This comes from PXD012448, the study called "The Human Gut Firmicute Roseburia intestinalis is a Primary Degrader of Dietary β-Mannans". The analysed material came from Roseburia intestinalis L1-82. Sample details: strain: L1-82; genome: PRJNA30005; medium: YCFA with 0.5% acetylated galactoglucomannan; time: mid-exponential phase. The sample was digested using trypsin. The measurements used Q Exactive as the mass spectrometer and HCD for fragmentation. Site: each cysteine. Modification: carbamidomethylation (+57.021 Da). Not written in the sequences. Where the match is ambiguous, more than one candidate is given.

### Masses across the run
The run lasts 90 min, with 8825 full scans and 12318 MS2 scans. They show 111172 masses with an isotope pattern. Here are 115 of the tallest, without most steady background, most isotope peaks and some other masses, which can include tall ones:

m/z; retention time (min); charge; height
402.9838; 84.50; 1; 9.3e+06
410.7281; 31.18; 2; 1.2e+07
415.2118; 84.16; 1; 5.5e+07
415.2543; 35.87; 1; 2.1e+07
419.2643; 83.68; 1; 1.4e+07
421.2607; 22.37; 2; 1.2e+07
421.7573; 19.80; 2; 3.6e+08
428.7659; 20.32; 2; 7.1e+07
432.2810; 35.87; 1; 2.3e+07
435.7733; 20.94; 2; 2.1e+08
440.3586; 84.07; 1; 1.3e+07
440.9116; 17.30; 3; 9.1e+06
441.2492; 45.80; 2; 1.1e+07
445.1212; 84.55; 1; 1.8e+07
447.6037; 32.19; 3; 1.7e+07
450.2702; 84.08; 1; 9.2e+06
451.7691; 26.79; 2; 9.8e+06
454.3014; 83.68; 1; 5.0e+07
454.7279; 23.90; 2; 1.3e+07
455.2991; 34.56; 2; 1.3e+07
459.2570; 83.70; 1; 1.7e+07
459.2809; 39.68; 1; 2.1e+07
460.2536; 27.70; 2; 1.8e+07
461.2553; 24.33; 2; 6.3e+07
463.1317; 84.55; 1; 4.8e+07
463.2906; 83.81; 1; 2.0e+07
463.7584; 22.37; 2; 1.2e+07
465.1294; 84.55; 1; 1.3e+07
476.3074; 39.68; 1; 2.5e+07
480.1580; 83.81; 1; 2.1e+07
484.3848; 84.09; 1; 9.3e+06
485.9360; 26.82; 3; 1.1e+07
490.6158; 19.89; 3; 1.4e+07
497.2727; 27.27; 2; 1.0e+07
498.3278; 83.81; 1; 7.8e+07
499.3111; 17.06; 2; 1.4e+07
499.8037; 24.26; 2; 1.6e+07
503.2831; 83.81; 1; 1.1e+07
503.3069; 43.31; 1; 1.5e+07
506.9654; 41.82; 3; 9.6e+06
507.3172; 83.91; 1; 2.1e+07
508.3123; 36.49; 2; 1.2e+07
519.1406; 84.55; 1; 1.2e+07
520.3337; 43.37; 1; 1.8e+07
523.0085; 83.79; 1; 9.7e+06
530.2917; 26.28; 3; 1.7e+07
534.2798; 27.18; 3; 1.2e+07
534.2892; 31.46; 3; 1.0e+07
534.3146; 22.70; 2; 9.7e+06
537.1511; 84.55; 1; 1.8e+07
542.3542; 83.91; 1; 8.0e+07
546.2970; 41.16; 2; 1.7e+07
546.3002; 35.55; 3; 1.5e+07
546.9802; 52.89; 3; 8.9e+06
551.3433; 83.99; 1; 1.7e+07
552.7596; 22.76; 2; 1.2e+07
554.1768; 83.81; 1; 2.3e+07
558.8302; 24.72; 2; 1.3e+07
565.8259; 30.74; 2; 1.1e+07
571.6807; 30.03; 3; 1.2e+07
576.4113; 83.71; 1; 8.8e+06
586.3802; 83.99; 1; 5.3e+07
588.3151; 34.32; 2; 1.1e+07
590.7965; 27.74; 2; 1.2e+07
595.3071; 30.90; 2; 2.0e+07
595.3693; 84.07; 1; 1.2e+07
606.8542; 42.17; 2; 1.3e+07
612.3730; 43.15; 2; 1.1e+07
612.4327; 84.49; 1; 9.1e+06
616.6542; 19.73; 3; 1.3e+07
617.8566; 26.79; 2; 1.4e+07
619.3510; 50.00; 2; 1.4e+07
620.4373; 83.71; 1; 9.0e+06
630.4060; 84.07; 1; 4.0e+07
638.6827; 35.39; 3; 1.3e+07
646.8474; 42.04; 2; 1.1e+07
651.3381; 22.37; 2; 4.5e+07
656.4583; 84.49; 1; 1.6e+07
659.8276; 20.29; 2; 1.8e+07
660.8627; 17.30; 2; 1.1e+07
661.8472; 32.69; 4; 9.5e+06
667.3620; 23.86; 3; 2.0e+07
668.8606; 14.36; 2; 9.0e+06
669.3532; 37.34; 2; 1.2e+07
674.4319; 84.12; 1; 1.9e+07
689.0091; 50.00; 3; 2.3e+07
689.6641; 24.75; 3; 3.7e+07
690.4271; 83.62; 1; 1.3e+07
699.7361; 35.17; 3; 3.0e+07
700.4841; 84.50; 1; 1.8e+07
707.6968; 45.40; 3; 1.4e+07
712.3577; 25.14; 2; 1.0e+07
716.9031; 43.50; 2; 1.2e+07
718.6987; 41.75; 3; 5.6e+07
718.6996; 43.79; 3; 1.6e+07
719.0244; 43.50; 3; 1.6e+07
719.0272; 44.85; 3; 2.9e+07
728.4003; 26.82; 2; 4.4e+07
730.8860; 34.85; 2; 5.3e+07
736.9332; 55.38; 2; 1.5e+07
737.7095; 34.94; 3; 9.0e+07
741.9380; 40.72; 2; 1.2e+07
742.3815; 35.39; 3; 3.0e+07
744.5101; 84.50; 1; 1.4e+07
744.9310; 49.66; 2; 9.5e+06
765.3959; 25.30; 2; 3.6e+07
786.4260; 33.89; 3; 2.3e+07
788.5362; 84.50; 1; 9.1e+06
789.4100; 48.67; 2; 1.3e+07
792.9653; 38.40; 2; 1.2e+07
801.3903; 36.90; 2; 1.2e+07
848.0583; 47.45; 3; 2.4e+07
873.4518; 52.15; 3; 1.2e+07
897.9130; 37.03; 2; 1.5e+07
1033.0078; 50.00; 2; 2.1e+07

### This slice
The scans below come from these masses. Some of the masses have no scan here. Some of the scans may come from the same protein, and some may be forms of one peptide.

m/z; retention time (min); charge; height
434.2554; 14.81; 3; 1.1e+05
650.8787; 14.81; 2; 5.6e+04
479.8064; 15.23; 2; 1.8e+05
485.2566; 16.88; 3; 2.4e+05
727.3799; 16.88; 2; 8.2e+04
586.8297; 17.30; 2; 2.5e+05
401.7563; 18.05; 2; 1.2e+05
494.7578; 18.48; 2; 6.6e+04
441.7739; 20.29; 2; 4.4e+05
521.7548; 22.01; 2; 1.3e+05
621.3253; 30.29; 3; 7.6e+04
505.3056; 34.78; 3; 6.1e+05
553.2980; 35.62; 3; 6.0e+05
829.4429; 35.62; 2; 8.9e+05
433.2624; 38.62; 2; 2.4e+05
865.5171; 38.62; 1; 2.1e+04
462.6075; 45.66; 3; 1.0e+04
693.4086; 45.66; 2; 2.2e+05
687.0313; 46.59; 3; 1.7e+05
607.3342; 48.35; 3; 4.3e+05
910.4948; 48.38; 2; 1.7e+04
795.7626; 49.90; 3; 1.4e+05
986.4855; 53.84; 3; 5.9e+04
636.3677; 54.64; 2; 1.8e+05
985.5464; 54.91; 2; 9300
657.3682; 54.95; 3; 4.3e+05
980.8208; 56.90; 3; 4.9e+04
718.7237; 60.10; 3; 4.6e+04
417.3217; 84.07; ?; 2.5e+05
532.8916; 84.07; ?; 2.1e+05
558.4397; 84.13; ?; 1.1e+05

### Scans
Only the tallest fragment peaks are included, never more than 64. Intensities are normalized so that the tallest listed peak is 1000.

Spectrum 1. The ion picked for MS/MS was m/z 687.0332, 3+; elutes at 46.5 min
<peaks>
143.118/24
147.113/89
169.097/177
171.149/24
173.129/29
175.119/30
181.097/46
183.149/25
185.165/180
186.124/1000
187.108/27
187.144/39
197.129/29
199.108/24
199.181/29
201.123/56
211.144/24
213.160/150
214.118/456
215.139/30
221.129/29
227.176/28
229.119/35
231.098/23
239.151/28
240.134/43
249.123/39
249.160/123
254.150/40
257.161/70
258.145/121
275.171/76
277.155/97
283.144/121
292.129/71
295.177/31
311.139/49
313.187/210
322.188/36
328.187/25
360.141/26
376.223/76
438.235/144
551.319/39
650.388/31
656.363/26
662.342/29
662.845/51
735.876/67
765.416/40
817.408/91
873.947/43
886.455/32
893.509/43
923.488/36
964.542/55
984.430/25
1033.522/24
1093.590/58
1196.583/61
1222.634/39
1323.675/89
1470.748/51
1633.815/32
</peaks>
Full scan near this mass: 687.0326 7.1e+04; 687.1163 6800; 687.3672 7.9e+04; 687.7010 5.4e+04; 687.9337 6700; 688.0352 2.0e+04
Best hit: NVVIYFTEEAKDVIYQK
Est. probability: 0.99
Peak identities:
y1	147.113
int(VI-CO)	185.165
a2	186.124
int(VI)	213.160
b2	214.118
int(FT-CO)	221.129
int(TE)	231.098
int(FT)	249.123
int(IY-CO)	249.160
y2-H2O	257.161
y2-NH3	258.145
y2	275.171
int(IY)	277.155
int(YF-CO)	283.144
int(YQ)	292.129
b3-H2O	295.177
int(YF)	311.139
b3	313.187
int(DVI)	328.187
int(TEE)	360.141
int(VIY)	376.223
y3	438.235
y4	551.319
y5	650.388
y11++	662.342
y12++	735.876
y6	765.416
y13++	817.408
y14++	873.947
y7	893.509
y15++	923.488
y8	964.542
y9	1093.590
y10	1222.634
y11	1323.675
y12	1470.748
y13	1633.815

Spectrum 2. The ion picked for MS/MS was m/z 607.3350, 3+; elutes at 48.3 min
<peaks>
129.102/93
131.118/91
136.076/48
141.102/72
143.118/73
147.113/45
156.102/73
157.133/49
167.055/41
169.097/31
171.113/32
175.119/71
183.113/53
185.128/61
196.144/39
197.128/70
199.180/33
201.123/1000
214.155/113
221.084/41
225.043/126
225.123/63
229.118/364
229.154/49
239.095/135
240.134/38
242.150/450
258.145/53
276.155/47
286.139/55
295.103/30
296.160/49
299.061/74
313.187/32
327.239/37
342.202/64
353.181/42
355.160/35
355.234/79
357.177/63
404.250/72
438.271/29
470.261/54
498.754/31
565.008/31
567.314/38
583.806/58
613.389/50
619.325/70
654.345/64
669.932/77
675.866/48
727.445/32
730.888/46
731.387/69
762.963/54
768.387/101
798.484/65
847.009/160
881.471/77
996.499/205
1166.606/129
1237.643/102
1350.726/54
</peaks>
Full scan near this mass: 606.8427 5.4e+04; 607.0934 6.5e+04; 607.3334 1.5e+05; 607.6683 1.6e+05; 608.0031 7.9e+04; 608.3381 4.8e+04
Best hit: DILQLAGIDLNSYKEK
Est. probability: 0.99
Peak identities:
y1-H2O	129.102
imm. Y	136.076
int(GI-CO)	143.118
y1	147.113
int(LA-CO)	157.133
int(GI)	171.113
int(LA)	185.128
a2	201.123
int(LQ-CO)	214.155
b2	229.118
int(LQ)	242.150
y2-H2O	258.145
y2	276.155
int(GID)	286.139
int(QLA)	313.187
b3	342.202
int(ILQ)	355.234
int(AGID)	357.177
y3	404.250
b4	470.261
y8++	498.754
y4	567.314
y10++	583.806
y11++	619.325
y5	654.345
y12++	675.866
y13-H2O++	730.888
y13-NH3++	731.387
y6	768.387
y7	881.471
y8	996.499
y10	1166.606
y11	1237.643
y12	1350.726

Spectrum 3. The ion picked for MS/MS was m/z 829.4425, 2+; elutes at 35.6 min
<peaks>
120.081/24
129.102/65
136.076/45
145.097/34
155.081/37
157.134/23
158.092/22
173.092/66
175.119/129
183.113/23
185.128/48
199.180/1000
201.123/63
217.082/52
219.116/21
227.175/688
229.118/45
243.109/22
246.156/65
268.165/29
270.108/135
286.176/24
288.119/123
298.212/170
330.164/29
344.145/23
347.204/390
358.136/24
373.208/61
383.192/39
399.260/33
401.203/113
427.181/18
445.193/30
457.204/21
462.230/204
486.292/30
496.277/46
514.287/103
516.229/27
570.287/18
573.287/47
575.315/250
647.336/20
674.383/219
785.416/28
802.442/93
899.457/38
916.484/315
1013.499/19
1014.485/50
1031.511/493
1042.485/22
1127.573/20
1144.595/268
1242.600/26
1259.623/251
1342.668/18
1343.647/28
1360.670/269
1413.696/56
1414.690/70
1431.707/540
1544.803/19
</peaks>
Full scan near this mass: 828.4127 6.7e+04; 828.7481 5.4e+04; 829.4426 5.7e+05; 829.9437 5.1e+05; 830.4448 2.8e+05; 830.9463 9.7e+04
Best hit: IIATDIDNQVLDTAR
Est. probability: 0.99
Peak identities:
int(AT-CO)	145.097
int(AT-H2O)	155.081
int(IA-CO)	157.134
y1-NH3	158.092
int(AT)	173.092
y1	175.119
int(IA)	185.128
a2	199.180
int(DI-CO)	201.123
int(TD)	217.082
b2	227.175
int(DI)	229.118
int(NQ)	243.109
y2	246.156
int(IAT-H2O)	268.165
int(ATD-H2O)	270.108
int(IAT)	286.176
int(ATD)	288.119
b3	298.212
int(TDI)	330.164
int(DID)	344.145
y3	347.204
int(DNQ)	358.136
b4	399.260
int(IATD)	401.203
int(TDID)	445.193
int(DNQV)	457.204
y4	462.230
a5	486.292
b5-H2O	496.277
b5	514.287
y5	575.315
y6	674.383
y7-NH3	785.416
y7	802.442
y8-NH3	899.457
y8	916.484
y9-H2O	1013.499
y9-NH3	1014.485
y9	1031.511
y10-NH3	1127.573
y10	1144.595
y11-NH3	1242.600
y11	1259.623
y12-H2O	1342.668
y12-NH3	1343.647
y12	1360.670
y13-H2O	1413.696
y13-NH3	1414.690
y13	1431.707
y14	1544.803

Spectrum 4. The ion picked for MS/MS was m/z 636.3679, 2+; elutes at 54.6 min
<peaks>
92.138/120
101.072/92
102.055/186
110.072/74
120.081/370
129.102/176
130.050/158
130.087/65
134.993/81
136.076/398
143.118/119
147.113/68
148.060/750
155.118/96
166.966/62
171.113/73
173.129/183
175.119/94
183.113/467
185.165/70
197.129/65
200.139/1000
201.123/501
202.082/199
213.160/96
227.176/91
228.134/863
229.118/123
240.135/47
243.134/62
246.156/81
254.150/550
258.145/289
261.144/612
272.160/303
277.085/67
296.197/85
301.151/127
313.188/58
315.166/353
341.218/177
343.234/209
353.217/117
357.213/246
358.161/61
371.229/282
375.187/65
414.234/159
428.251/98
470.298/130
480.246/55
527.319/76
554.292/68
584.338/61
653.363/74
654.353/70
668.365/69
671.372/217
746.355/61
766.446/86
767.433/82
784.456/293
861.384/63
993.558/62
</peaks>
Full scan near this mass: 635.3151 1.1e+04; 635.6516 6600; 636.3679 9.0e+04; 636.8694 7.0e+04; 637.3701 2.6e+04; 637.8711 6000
Best hit: ISAVVSNLINIE
Est. probability: 0.99
Peak identities:
imm. E	102.055
y1-H2O	130.050
int(AV-CO)	143.118
y1	148.060
int(AV)	171.113
a2	173.129
b2-H2O	183.113
int(NL-CO)	200.139
b2	201.123
int(SN)	202.082
int(LI)	227.176
int(NL)	228.134
int(SAV-H2O)	240.135
y2-H2O	243.134
b3-H2O	254.150
int(SAV)	258.145
y2	261.144
b3	272.160
int(VSN)	301.151
int(SNL)	315.166
int(NLI)	341.218
a4	343.234
b4-H2O	353.217
int(SAVV)	357.213
y3-NH3	358.161
b4	371.229
y3	375.187
int(VSNL)	414.234
int(SNLI)	428.251
b5	470.298
b7-H2O	653.363
b7	671.372
b8-H2O	766.446
b8-NH3	767.433
b8	784.456

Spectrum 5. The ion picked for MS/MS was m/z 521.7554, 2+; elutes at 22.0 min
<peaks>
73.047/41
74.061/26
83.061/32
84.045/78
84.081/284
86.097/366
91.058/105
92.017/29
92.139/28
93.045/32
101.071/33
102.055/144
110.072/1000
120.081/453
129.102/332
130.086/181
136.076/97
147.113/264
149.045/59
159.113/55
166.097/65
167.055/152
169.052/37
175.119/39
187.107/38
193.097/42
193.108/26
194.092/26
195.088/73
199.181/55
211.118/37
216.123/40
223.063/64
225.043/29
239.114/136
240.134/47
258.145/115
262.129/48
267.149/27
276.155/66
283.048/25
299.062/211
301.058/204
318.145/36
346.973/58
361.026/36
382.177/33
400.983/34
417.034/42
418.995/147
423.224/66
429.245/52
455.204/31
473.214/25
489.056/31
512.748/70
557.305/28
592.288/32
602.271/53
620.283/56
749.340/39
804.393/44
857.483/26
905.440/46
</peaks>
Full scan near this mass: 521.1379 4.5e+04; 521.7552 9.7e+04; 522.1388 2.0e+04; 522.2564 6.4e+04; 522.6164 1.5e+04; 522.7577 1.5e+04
Best hit: HTSFFFEK
Est. probability: 0.99
Peak identities:
imm. T	74.061
imm. E-H2O	84.045
imm. K-NH3	84.081
imm. E	102.055
imm. H	110.072
imm. F	120.081
y1-H2O	129.102
y1-NH3	130.086
y1	147.113
a2	211.118
b2	239.114
y2-H2O	258.145
y2	276.155
int(SFF)	382.177
y3	423.224
b4-H2O	455.204
b4	473.214
p-H2O++	512.748
a5	592.288
b5-H2O	602.271
b5	620.283
b6-H2O	749.340
y6	804.393
y7	905.440

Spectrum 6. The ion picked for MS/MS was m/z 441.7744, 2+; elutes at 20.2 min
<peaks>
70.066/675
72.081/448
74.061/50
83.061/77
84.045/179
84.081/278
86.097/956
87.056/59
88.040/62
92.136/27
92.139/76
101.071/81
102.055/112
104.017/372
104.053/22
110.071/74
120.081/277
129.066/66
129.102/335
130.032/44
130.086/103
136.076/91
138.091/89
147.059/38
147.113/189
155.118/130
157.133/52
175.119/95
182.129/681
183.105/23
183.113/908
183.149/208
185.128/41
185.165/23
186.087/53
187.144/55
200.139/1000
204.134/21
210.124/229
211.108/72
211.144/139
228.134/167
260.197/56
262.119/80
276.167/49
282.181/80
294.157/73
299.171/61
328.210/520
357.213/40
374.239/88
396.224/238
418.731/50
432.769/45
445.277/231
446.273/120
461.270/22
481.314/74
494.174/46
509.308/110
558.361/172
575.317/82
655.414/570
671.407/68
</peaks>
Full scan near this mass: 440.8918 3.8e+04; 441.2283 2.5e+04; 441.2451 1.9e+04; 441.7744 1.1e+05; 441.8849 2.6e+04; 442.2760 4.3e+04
Best hit: QVPLANIK
Est. probability: 0.99
Peak identities:
imm. P	70.066
imm. V	72.081
imm. Q-NH3	84.045
imm. K-NH3	84.081
imm. L/I	86.097
imm. N	87.056
a1	101.071
y1-H2O	129.102
y1-NH3	130.086
y1	147.113
int(LA-CO)	157.133
int(PL-CO)	183.149
int(LA)	185.128
int(AN)	186.087
a2	200.139
b2-H2O	210.124
b2-NH3	211.108
int(PL)	211.144
b2	228.134
y2	260.197
int(PLA)	282.181
int(LAN)	299.171
y6++	328.210
y3-NH3	357.213
y3	374.239
int(PLAN)	396.224
p-H2O++	432.769
y4	445.277
a5	481.314
b5	509.308
y5	558.361
y6	655.414

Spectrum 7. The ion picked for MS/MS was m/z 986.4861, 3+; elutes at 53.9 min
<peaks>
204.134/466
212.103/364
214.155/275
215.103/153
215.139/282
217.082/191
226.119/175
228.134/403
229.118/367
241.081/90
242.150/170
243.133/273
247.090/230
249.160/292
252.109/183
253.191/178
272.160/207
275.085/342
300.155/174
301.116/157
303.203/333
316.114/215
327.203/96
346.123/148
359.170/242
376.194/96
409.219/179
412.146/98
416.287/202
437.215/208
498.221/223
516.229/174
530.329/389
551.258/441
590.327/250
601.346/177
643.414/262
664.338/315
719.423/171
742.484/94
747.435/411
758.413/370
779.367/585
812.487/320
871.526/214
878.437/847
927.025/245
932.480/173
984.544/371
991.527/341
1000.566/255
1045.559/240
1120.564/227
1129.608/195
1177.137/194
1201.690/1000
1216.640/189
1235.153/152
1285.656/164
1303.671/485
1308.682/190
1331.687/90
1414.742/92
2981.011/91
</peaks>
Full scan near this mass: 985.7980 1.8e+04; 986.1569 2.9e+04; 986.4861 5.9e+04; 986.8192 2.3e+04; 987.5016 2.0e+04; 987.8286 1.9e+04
Best hit: SIADEIGM(+15.99)DKSEFTLSSEEEVINLVGK as its M+1 isotope
Est. probability: 0.99
Peak identities:
y2	204.134
b3	272.160
int(IAD)	300.155
y3	303.203
int(ADE)	316.114
int(VIN)	327.203
int(SEE)	346.123
y4	416.287
b5-H2O	498.221
b5	516.229
y5	530.329
y6	643.414
y7	742.484
y8	871.526
y9	1000.566
y10	1129.608
y11	1216.640
y12	1303.671

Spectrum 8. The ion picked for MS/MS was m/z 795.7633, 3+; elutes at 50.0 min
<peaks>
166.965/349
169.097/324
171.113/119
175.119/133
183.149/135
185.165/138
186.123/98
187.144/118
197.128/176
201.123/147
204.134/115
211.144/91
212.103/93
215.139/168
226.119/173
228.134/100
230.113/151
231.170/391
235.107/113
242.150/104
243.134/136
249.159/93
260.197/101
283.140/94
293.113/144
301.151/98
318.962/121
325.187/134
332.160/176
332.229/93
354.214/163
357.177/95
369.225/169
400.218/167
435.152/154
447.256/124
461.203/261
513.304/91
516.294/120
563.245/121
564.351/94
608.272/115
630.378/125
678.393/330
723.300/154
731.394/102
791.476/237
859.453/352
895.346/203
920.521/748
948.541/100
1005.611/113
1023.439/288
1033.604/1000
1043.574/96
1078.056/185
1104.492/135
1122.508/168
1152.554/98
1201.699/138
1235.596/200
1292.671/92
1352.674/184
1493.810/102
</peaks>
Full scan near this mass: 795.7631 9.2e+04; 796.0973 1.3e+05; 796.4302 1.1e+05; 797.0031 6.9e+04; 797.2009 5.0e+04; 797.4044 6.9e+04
Best hit: unknown

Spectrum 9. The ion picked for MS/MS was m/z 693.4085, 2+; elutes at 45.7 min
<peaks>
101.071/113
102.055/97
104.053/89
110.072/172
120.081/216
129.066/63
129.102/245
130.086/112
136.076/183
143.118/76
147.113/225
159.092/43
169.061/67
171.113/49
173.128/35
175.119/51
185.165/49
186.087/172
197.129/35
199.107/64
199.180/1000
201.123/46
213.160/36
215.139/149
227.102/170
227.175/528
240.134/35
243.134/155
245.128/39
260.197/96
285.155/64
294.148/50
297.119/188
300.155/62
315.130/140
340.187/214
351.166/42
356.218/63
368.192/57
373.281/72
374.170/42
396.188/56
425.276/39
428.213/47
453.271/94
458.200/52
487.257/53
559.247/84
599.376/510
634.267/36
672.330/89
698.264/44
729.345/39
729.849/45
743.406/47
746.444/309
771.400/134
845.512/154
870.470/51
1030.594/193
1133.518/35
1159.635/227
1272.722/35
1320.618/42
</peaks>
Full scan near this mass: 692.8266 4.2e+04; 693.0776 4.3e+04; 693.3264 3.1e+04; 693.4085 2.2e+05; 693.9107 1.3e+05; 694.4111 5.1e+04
Best hit: ILEGQVFPELIK
Est. probability: 0.99
Peak identities:
imm. Q	101.071
imm. E	102.055
imm. F	120.081
y1-H2O	129.102
y1-NH3	130.086
y1	147.113
int(GQ)	186.087
int(PE-CO)	199.107
a2	199.180
int(LE-CO)	215.139
int(PE)	227.102
b2	227.175
int(LE)	243.134
int(FP)	245.128
y2	260.197
int(GQV)	285.155
int(EGQ-H2O)	297.119
int(LEG)	300.155
int(EGQ)	315.130
int(PEL)	340.187
b3	356.218
y3	373.281
int(FPE)	374.170
int(LEGQ)	428.213
int(PELI)	453.271
int(FPEL)	487.257
y5	599.376
y6	746.444
y7	845.512
y9	1030.594
y10	1159.635
y11	1272.722

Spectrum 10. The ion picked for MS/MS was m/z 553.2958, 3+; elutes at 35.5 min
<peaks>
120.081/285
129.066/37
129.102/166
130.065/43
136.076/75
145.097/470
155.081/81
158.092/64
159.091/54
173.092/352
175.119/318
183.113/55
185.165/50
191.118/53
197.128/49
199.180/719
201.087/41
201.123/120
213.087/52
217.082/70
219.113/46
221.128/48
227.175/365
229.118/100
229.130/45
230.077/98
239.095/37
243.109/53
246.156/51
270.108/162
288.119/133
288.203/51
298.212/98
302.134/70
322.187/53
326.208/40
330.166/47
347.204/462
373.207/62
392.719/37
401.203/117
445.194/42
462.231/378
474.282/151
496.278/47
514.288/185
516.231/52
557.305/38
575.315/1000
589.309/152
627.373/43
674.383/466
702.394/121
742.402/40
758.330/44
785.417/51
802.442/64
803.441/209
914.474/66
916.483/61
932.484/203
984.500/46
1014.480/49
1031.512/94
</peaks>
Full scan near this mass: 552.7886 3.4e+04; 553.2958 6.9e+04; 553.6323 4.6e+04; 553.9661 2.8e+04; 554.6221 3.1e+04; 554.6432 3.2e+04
Same neutral mass as scan 3, at another charge and at about the same time. Shared peaks include that scan's y2, y3, y4, y5, y6, y7, y8 and y9.
Best hit: IIATDIDNQVLDTAR
Est. probability: 0.99
Peak identities:
int(AT-CO)	145.097
int(AT-H2O)	155.081
y1-NH3	158.092
int(AT)	173.092
y1	175.119
a2	199.180
int(DI-CO)	201.123
int(TD)	217.082
b2	227.175
int(DI)	229.118
y2-NH3	229.130
int(DN)	230.077
int(NQ)	243.109
y2	246.156
int(ATD-H2O)	270.108
int(ATD)	288.119
b3	298.212
int(TDI)	330.166
y3	347.204
y7-H2O++	392.719
int(IATD)	401.203
int(TDID)	445.194
y4	462.231
b5-H2O	496.278
b5	514.288
y5-H2O	557.305
y5	575.315
b6	627.373
y6	674.383
b7	742.402
y7-NH3	785.417
y7	802.442
y8	916.483
b9	984.500
y9-NH3	1014.480
y9	1031.512

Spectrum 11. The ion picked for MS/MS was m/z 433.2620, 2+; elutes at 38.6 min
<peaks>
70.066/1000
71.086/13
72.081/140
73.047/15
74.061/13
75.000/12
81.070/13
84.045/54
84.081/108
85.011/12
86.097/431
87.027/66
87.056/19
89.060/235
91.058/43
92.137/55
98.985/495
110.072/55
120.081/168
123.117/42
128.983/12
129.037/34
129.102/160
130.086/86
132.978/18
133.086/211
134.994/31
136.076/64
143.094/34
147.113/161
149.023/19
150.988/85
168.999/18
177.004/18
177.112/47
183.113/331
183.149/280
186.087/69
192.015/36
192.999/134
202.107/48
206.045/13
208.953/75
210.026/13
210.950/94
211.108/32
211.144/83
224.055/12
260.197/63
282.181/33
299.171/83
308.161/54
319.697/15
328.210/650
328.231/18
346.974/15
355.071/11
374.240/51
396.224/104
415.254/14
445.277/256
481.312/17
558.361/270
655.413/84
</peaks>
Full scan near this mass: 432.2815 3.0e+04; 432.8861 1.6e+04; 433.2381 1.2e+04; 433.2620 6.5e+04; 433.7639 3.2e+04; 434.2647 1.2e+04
Against scan 6, the neutral mass is about 17.02 Da lighter. The peaks in common include that scan's y1, y2, y3, y4, y5, y6 and y6++. Shifted by that mass: scan 6's b2 to 211.108.
Best hit: (-17.03)-QVPLANIK
Est. probability: 0.99
Peak identities:
imm. P	70.066
imm. V	72.081
a1	84.045
imm. K-NH3	84.081
imm. L/I	86.097
imm. N	87.056
y1-H2O	129.102
y1-NH3	130.086
y1	147.113
a2	183.113
int(PL-CO)	183.149
int(AN)	186.087
b2	211.108
int(PL)	211.144
y2	260.197
int(PLA)	282.181
int(LAN)	299.171
b3	308.161
y6-NH3++	319.697
y6++	328.210
y3	374.240
int(PLAN)	396.224
y4	445.277
y5	558.361
y6	655.413

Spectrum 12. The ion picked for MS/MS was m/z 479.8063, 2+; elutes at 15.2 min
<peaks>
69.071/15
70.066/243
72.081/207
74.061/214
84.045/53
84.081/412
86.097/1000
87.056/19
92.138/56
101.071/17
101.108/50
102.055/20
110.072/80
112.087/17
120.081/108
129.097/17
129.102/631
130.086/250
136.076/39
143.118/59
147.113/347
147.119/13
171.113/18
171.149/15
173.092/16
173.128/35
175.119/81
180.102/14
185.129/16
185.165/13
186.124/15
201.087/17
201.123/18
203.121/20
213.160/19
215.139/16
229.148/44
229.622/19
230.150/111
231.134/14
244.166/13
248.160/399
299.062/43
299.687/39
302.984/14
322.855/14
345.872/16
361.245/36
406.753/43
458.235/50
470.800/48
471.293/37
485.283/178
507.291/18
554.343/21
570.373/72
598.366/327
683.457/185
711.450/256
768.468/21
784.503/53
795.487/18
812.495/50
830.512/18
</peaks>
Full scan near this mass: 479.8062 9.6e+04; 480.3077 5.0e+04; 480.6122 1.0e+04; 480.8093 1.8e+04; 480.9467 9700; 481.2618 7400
Best hit: RINTLITK
Est. probability: 0.90
Peak identities:
imm. T	74.061
imm. K-NH3	84.081
imm. L/I	86.097
imm. N	87.056
imm. K	101.108
imm. R-NH3	112.087
y1-H2O	129.102
y1-NH3	130.086
y1	147.113
int(TL)	215.139
y2-H2O	230.150
y2-NH3	231.134
y2	248.160
b5++	299.687
y3	361.245
b7++	406.753
p-H2O++	470.800
p-NH3++	471.293
b4	485.283
a5	570.373
b5	598.366
a6	683.457
b6	711.450
a7	784.503
b7	812.495

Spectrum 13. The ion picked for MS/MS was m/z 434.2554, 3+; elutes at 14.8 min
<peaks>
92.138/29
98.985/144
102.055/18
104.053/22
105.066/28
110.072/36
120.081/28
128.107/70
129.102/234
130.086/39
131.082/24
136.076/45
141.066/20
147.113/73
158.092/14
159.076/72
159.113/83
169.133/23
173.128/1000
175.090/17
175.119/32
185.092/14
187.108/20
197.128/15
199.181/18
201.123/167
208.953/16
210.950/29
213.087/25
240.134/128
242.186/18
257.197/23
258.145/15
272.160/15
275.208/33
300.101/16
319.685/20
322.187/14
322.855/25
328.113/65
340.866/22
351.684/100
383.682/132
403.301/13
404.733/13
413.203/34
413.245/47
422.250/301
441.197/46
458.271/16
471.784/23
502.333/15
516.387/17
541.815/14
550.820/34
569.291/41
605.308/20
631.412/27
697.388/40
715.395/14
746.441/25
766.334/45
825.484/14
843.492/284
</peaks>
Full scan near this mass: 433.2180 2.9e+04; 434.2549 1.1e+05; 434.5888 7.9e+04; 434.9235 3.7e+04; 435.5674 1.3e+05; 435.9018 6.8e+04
Best hit: SIASVPDDLKKK
Est. probability: 0.99
Peak identities:
y1-H2O	129.102
y1-NH3	130.086
int(AS-CO)	131.082
int(AS-H2O)	141.066
y1	147.113
int(AS)	159.076
int(SV-CO)	159.113
int(VP-CO)	169.133
a2	173.128
int(PD-CO)	185.092
int(SV)	187.108
int(VP)	197.128
b2	201.123
int(PD)	213.087
int(ASV-H2O)	240.134
int(LK)	242.186
y2-H2O	257.197
int(ASV)	258.145
b3	272.160
y2	275.208
int(PDD)	328.113
y3	403.301
y7-H2O++	413.245
y7++	422.250
int(PDDL)	441.197
y8++	471.784
y4	516.387
y10-H2O++	541.815
y10++	550.820
int(PDDLK)	569.291
y5	631.412
int(PDDLKK)	697.388
y6	746.441
y7-H2O	825.484
y7	843.492

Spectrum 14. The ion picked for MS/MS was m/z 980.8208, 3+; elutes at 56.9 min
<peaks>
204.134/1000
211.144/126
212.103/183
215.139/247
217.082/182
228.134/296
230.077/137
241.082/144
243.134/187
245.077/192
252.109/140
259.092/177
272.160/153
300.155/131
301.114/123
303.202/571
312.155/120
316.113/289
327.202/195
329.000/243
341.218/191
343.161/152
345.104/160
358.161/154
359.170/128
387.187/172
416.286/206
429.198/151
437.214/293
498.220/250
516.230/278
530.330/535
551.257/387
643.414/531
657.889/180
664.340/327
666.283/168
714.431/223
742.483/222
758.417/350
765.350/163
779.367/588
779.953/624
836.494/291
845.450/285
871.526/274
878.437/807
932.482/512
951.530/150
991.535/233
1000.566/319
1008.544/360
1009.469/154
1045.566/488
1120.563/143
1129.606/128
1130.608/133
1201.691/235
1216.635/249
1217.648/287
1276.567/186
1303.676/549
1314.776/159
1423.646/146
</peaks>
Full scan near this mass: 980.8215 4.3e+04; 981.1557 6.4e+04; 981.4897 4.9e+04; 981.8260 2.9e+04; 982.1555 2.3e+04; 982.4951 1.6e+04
Best hit: SIADEIGMDKSEFTLSSEEEVINLVGK
Est. probability: 0.99
Peak identities:
y2	204.134
b3	272.160
int(IAD)	300.155
y3	303.202
int(ADE)	316.113
int(VIN)	327.202
int(INL)	341.218
int(DEI)	358.161
b4	387.187
y4	416.286
int(IADE)	429.198
b5-H2O	498.220
b5	516.230
y5	530.330
y6	643.414
y7	742.483
y8	871.526
y9	1000.566
y10	1129.606
y10 isotope	1130.608
y11	1216.635
y11 isotope	1217.648
b12	1276.567
y12	1303.676
b13	1423.646

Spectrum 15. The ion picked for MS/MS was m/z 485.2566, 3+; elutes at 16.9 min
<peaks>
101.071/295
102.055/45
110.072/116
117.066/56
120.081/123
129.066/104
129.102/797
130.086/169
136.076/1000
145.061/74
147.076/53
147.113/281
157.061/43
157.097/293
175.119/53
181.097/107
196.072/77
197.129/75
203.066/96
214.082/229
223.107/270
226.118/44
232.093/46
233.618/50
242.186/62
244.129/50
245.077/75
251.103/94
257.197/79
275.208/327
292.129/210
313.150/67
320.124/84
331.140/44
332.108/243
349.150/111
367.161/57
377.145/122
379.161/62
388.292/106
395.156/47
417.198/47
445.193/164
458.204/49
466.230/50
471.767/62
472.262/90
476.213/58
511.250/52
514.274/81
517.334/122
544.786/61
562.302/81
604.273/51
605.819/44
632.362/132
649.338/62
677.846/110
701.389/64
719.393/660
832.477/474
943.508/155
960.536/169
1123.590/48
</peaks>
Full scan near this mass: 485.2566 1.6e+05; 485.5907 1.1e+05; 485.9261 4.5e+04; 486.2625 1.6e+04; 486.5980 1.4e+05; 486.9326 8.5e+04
Best hit: VGSSYQISDEIKK
Est. probability: 0.99
Peak identities:
imm. Q	101.071
imm. E	102.055
int(GS-CO)	117.066
a2	129.102
y1-NH3	130.086
imm. Y	136.076
int(GS)	145.061
y1	147.113
b2	157.097
int(SD)	203.066
int(GSS-H2O)	214.082
int(SY-CO)	223.107
b3-H2O	226.118
int(GSS)	232.093
int(IK)	242.186
b3	244.129
int(DE)	245.077
int(SY)	251.103
y2-H2O	257.197
y2	275.208
int(YQ)	292.129
b4-H2O	313.150
int(SDE)	332.108
int(SYQ)	379.161
y3	388.292
int(GSSY)	395.156
int(ISDE)	445.193
y8-H2O++	471.767
y8-NH3++	472.262
b5-H2O	476.213
y4	517.334
y9++	562.302
b6-H2O	604.273
y10++	605.819
y5	632.362
y11++	649.338
y12++	677.846
y6-H2O	701.389
y6	719.393
y7	832.477
y8-NH3	943.508
y8	960.536
y9	1123.590

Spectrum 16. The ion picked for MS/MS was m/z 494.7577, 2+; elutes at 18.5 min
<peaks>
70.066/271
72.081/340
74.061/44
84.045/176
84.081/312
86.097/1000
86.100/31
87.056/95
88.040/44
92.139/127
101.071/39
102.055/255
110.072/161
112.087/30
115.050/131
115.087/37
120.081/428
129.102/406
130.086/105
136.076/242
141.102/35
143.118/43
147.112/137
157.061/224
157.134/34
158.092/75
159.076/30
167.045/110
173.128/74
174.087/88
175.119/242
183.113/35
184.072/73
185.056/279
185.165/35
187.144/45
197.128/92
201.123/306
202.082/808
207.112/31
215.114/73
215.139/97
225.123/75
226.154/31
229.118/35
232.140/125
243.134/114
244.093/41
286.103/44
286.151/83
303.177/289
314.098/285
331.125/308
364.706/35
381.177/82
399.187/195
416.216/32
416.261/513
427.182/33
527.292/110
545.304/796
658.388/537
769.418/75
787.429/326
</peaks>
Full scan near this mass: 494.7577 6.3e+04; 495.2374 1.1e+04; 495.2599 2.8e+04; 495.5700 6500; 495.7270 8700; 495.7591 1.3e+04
Best hit: SNELELAGR
Est. probability: 0.99
Peak identities:
imm. E-H2O	84.045
imm. L/I	86.097
imm. N	87.056
imm. E	102.055
imm. R-NH3	112.087
y1-NH3	158.092
a2	174.087
y1	175.119
b2-H2O	184.072
b2-NH3	185.056
b2	202.082
y2-NH3	215.114
int(EL-CO)	215.139
int(EL-H2O)	225.123
y2	232.140
int(EL)	243.134
int(NE)	244.093
y3-NH3	286.151
y3	303.177
b3-NH3	314.098
b3	331.125
y4	416.261
b4-NH3	427.182
y5-H2O	527.292
y5	545.304
y6	658.388
y7-H2O	769.418
y7	787.429

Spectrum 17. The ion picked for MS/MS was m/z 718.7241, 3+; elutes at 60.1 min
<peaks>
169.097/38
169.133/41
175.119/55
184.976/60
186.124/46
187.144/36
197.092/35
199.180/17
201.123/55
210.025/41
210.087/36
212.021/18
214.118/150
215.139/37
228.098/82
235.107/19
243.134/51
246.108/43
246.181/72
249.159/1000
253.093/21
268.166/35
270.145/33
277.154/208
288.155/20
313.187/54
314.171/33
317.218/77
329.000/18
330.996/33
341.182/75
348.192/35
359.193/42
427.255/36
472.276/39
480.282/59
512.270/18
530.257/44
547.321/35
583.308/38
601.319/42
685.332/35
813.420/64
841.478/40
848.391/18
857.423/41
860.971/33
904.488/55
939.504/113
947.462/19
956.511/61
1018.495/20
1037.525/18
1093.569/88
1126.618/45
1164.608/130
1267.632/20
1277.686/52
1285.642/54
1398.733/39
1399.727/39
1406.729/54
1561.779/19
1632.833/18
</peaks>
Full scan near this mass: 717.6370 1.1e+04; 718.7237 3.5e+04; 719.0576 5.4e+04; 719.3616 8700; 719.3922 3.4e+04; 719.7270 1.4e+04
Best hit: YIASSLLEIAHDTFIYAVK
Est. probability: 0.99
Peak identities:
int(SL)	201.123
int(LE-CO)	215.139
int(ASS-H2O)	228.098
int(YA)	235.107
int(LE)	243.134
int(ASS)	246.108
y2	246.181
a2	249.159
int(HD)	253.093
int(SSL-H2O)	270.145
b2	277.154
int(SSL)	288.155
int(EIA)	314.171
y3	317.218
b3	348.192
int(IASS)	359.193
int(LEIA)	427.255
y4	480.282
y7	841.478
y17++	939.504
y8	956.511
y9	1093.569
y10	1164.608
y11	1277.686
y12	1406.729
b14	1561.779

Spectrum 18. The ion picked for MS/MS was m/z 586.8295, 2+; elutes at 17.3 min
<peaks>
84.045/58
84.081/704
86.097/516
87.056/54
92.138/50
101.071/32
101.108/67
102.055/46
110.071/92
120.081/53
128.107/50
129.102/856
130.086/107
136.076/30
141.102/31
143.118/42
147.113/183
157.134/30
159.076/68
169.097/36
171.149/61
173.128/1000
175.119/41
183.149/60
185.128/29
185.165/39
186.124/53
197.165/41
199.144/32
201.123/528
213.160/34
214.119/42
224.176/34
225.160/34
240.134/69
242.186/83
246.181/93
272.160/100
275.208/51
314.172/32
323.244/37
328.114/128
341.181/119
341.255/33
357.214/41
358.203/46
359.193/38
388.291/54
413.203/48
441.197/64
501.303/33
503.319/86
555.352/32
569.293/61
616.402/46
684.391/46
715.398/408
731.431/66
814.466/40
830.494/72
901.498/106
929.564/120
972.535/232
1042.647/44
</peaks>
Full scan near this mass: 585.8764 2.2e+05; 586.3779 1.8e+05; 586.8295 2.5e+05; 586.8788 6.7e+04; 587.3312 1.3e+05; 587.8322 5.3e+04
Against scan 13, the neutral mass is about 128.10 Da lighter. Recurring here: that scan's b2, b3, y1 and y2. Shifted by that mass, divided by the ion's charge: that scan's y4 to 388.291 (y3 here), y5 to 503.319 (y4 here), y7 to 715.398 (y6 here), y7++ to 358.203 (y6++ here).
Best hit: SIASVPDDLKK
Est. probability: 0.99
Peak identities:
imm. K-NH3	84.081
imm. L/I	86.097
imm. K	101.108
y1-H2O	129.102
y1-NH3	130.086
y1	147.113
int(IA-CO)	157.134
int(AS)	159.076
a2	173.128
int(IA)	185.128
b2	201.123
b3	272.160
y2	275.208
int(PDD)	328.114
b4-H2O	341.181
int(DLK)	357.214
y6++	358.203
b4	359.193
y3	388.291
int(PDDL)	441.197
y4	503.319
int(PDDLK)	569.293
y6	715.398
y7	814.466
y8	901.498
y9	972.535
Probably mixed in: KLVVDIKEVK [z=2] - b2 242.186, y2 246.181, b3 341.255, b5 555.352, y5 616.402, y6 731.431, y7 830.494, y8 929.564, y9 1042.647

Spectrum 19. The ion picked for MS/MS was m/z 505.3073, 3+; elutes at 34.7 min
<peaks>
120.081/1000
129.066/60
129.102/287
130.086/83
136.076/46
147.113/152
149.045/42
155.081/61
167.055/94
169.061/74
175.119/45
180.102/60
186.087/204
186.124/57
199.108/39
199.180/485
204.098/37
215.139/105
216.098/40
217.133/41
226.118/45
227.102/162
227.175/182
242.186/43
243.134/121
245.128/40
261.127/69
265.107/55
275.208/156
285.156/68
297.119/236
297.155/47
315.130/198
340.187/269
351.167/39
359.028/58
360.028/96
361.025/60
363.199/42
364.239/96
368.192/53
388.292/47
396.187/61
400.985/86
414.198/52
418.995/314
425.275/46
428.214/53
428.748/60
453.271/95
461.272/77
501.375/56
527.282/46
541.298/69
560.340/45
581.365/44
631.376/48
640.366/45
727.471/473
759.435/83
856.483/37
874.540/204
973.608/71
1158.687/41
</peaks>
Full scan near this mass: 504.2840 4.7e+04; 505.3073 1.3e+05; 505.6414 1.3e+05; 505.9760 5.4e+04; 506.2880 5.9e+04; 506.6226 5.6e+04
Relative to scan 9, the neutral mass is about 128.10 Da heavier. The peaks in common include that scan's b2 and y1. Shifted by that mass: that scan's y2 to 388.292 (y3 here), y3 to 501.375 (y4 here), y5 to 727.471 (y6 here), y6 to 874.540 (y7 here), y7 to 973.608 (y8 here).
Best hit: ILEGQVFPELIKK
Est. probability: 0.99
Peak identities:
imm. F	120.081
y1-H2O	129.102
y1-NH3	130.086
y1	147.113
int(GQ)	186.087
int(PE-CO)	199.108
a2	199.180
int(LE-CO)	215.139
int(FP-CO)	217.133
int(PE)	227.102
b2	227.175
int(IK)	242.186
int(LE)	243.134
int(FP)	245.128
y2	275.208
int(GQV)	285.156
int(EGQ-H2O)	297.119
int(EGQ)	315.130
int(PEL)	340.187
y6++	364.239
y3	388.292
int(EGQV)	414.198
int(LEGQ)	428.214
int(PELI)	453.271
y4	501.375
b5	541.298
int(PELIK)	581.365
b6	640.366
y6	727.471
y7	874.540
y8	973.608
y10	1158.687
Probably mixed in: IM(+15.99)LSSLPGAAVSQVK [z=3] - b2 261.127, y4 461.272, y5 560.340, y6 631.376, y8 759.435, y9 856.483

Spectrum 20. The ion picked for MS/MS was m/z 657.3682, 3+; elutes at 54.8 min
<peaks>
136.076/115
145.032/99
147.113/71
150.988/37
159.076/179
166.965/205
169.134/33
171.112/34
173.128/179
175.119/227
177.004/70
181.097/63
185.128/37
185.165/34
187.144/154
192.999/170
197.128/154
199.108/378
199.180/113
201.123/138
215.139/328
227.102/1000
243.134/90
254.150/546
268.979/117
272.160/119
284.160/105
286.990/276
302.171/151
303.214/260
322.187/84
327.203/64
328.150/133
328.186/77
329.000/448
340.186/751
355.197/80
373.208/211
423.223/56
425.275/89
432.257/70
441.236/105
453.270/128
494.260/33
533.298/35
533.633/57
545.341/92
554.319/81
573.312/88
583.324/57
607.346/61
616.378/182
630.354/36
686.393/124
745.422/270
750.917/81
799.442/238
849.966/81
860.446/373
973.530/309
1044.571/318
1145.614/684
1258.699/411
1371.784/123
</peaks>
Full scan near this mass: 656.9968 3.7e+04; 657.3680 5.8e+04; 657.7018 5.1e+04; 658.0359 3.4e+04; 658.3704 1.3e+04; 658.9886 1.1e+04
Best hit: ASLTPEIITALDEALEKR
Est. probability: 0.99
Peak identities:
b2	159.076
int(TP-CO)	171.112
int(SL-CO)	173.128
y1	175.119
int(TP-H2O)	181.097
int(AL)	185.128
int(LT-CO)	187.144
int(LT-H2O)	197.128
int(TP)	199.108
int(SL)	201.123
int(LT)	215.139
int(PE)	227.102
int(EI)	243.134
b3-H2O	254.150
b3	272.160
int(SLT-H2O)	284.160
int(SLT)	302.171
y2	303.214
int(TPE)	328.150
int(PEI)	340.186
b4-H2O	355.197
b4	373.208
y3	432.257
int(LTPE)	441.236
int(PEII)	453.270
y4	545.341
int(PEIIT)	554.319
y10++	573.312
y5	616.378
y12++	686.393
y6	745.422
y13++	750.917
y14++	799.442
y15++	849.966
y7	860.446
y8	973.530
y9	1044.571
y10	1145.614
y11	1258.699
y12	1371.784

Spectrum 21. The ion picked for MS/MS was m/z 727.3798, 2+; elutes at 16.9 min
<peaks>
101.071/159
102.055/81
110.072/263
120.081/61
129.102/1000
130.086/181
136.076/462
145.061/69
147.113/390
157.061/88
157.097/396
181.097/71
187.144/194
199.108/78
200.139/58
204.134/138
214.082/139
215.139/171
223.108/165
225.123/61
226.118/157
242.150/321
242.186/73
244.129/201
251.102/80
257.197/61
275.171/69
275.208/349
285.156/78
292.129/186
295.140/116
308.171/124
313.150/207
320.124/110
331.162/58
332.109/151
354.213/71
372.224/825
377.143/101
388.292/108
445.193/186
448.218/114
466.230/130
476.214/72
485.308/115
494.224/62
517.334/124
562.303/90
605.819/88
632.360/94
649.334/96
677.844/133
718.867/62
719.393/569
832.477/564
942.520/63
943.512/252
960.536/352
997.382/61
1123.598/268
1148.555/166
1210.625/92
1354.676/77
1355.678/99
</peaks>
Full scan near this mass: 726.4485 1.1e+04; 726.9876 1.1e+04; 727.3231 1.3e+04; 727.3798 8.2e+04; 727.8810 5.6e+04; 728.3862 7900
Same neutral mass as scan 15, at another charge and at about the same time. Shared peaks include that scan's y6, y7, y8, y9, y9++, y10++, y11++ and y12++.
Best hit: VGSSYQISDEIKK
Est. probability: 0.99
Peak identities:
imm. Q	101.071
imm. E	102.055
a2	129.102
y1-NH3	130.086
imm. Y	136.076
int(GS)	145.061
y1	147.113
b2	157.097
int(SY-CO)	223.108
b3-H2O	226.118
int(QI)	242.150
int(IK)	242.186
b3	244.129
int(SY)	251.102
y2-H2O	257.197
y2	275.208
int(YQ)	292.129
b4-H2O	313.150
b4	331.162
int(SDE)	332.109
y3	388.292
int(ISDE)	445.193
a5	466.230
b5-H2O	476.214
b5	494.224
y4	517.334
y9++	562.303
y10++	605.819
y5	632.360
y11++	649.334
y12++	677.844
p-NH3++	718.867
y6	719.393
y7	832.477
y8-H2O	942.520
y8-NH3	943.512
y8	960.536
y9	1123.598
y10	1210.625
y12	1354.676
y12 isotope	1355.678

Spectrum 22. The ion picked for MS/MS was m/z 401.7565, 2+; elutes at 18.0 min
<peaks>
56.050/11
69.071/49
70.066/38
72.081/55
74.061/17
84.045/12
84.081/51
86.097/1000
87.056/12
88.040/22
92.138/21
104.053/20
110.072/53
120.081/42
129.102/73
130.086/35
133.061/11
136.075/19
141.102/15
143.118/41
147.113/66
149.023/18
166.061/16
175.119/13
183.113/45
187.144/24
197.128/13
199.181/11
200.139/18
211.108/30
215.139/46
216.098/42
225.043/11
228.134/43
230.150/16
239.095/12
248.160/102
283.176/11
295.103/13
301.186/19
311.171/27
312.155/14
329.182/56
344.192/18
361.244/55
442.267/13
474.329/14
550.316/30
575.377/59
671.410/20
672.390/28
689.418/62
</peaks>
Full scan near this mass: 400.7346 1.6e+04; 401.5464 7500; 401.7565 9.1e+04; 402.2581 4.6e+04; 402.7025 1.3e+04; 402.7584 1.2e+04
Compared with scan 12, the neutral mass is about 156.10 Da lighter. Shared peaks include scan 12's y1, y2 and y3. Moved by the same mass: scan 12's b4 to 329.182 (b3 here), b5 to 442.267 (b4 here).
Best hit: INTLITK
Est. probability: 0.99
Peak identities:
imm. T	74.061
imm. K-NH3	84.081
imm. L/I	86.097
imm. N	87.056
y1-H2O	129.102
y1-NH3	130.086
y1	147.113
int(TL-CO)	187.144
int(TL-H2O)	197.128
a2	200.139
b2-NH3	211.108
int(TL)	215.139
int(NT)	216.098
b2	228.134
y2-H2O	230.150
y2	248.160
a3	301.186
b3-H2O	311.171
b3-NH3	312.155
b3	329.182
y3	361.244
b4	442.267
y4	474.329
y5	575.377
y6-H2O	671.410
y6-NH3	672.390
y6	689.418

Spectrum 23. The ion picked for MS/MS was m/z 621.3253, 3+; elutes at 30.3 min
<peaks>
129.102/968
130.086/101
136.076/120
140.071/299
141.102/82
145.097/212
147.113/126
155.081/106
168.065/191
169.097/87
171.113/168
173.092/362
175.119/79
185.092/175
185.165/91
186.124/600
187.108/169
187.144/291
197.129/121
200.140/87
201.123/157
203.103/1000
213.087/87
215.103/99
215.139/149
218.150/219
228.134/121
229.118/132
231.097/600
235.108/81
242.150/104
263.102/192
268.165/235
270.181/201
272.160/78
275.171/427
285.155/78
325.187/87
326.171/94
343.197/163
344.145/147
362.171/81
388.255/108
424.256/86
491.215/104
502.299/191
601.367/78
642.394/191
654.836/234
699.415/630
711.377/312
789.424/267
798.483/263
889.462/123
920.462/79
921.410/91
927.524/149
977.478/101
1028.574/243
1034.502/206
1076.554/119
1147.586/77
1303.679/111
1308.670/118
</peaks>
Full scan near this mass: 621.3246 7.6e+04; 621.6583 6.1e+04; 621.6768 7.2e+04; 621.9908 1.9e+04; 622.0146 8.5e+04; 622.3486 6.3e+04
Best hit: unknown

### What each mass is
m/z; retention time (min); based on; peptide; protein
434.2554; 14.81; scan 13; SIASVPDDLKKK; cheR
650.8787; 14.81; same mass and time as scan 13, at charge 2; SIASVPDDLKKK; cheR
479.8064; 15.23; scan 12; RINTLITK; cheR
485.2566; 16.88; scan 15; VGSSYQISDEIKK; cheR
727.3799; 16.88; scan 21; VGSSYQISDEIKK; cheR
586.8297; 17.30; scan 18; SIASVPDDLKK; cheR
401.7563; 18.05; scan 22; INTLITK; cheR
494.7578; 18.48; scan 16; SNELELAGR; Uncharacterized protein (C7GFB4)
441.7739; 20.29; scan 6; QVPLANIK; cheR
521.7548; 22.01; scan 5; HTSFFFEK; cheR
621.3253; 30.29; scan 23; unknown; -
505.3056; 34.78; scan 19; ILEGQVFPELIKK; cheR
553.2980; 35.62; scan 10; IIATDIDNQVLDTAR; cheR
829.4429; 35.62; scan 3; IIATDIDNQVLDTAR; cheR
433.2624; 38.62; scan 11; (-17.03)-QVPLANIK; cheR
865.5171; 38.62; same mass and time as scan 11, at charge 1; (-17.03)-QVPLANIK; cheR
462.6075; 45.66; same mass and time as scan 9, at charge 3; ILEGQVFPELIK; cheR
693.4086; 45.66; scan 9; ILEGQVFPELIK; cheR
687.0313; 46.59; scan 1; NVVIYFTEEAKDVIYQK; cheR
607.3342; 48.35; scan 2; DILQLAGIDLNSYKEK; cheR
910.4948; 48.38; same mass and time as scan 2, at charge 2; DILQLAGIDLNSYKEK; cheR
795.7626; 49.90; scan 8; unknown; -
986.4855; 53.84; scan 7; SIADEIGM(+15.99)DKSEFTLSSEEEVINLVGK as its M+1 isotope; Uncharacterized protein (C7GFB4)
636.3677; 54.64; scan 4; ISAVVSNLINIE; Uncharacterized protein (C7GFB4)
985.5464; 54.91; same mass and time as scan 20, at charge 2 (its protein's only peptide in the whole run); ASLTPEIITALDEALEKR; RNA-binding protein, YhbY family (C7G7T3) (rests on one peptide)
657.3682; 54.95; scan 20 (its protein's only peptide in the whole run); ASLTPEIITALDEALEKR; RNA-binding protein, YhbY family (C7G7T3) (rests on one peptide)
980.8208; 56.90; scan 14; SIADEIGMDKSEFTLSSEEEVINLVGK; Uncharacterized protein (C7GFB4)
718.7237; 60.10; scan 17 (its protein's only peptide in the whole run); YIASSLLEIAHDTFIYAVK; Pyrophosphate--fructose 6-phosphate 1-phosphotransferase (A0AAQ2Z6F1) (rests on one peptide)
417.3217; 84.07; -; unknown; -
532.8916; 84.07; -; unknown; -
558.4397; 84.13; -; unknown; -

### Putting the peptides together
- Scans 1, 2, 3, 5, 6, 9, 10, 11, 12, 13, 15, 18, 19, 21 and 22: 12 peptides of protein-glutamate O-methyltransferase (cheR, C7GDH8). These scans cover residues 13-28, 33-40, 83-95, 123-145, 153-164, 169-181, 206-222 and 252-259 of its 260 residues.
- Scans 4, 7, 14 and 16: 3 peptides of Uncharacterized protein (ROSINTL182_08619, C7GFB4). These scans cover residues 53-61, 119-145 and 152-163 of its 163 residues.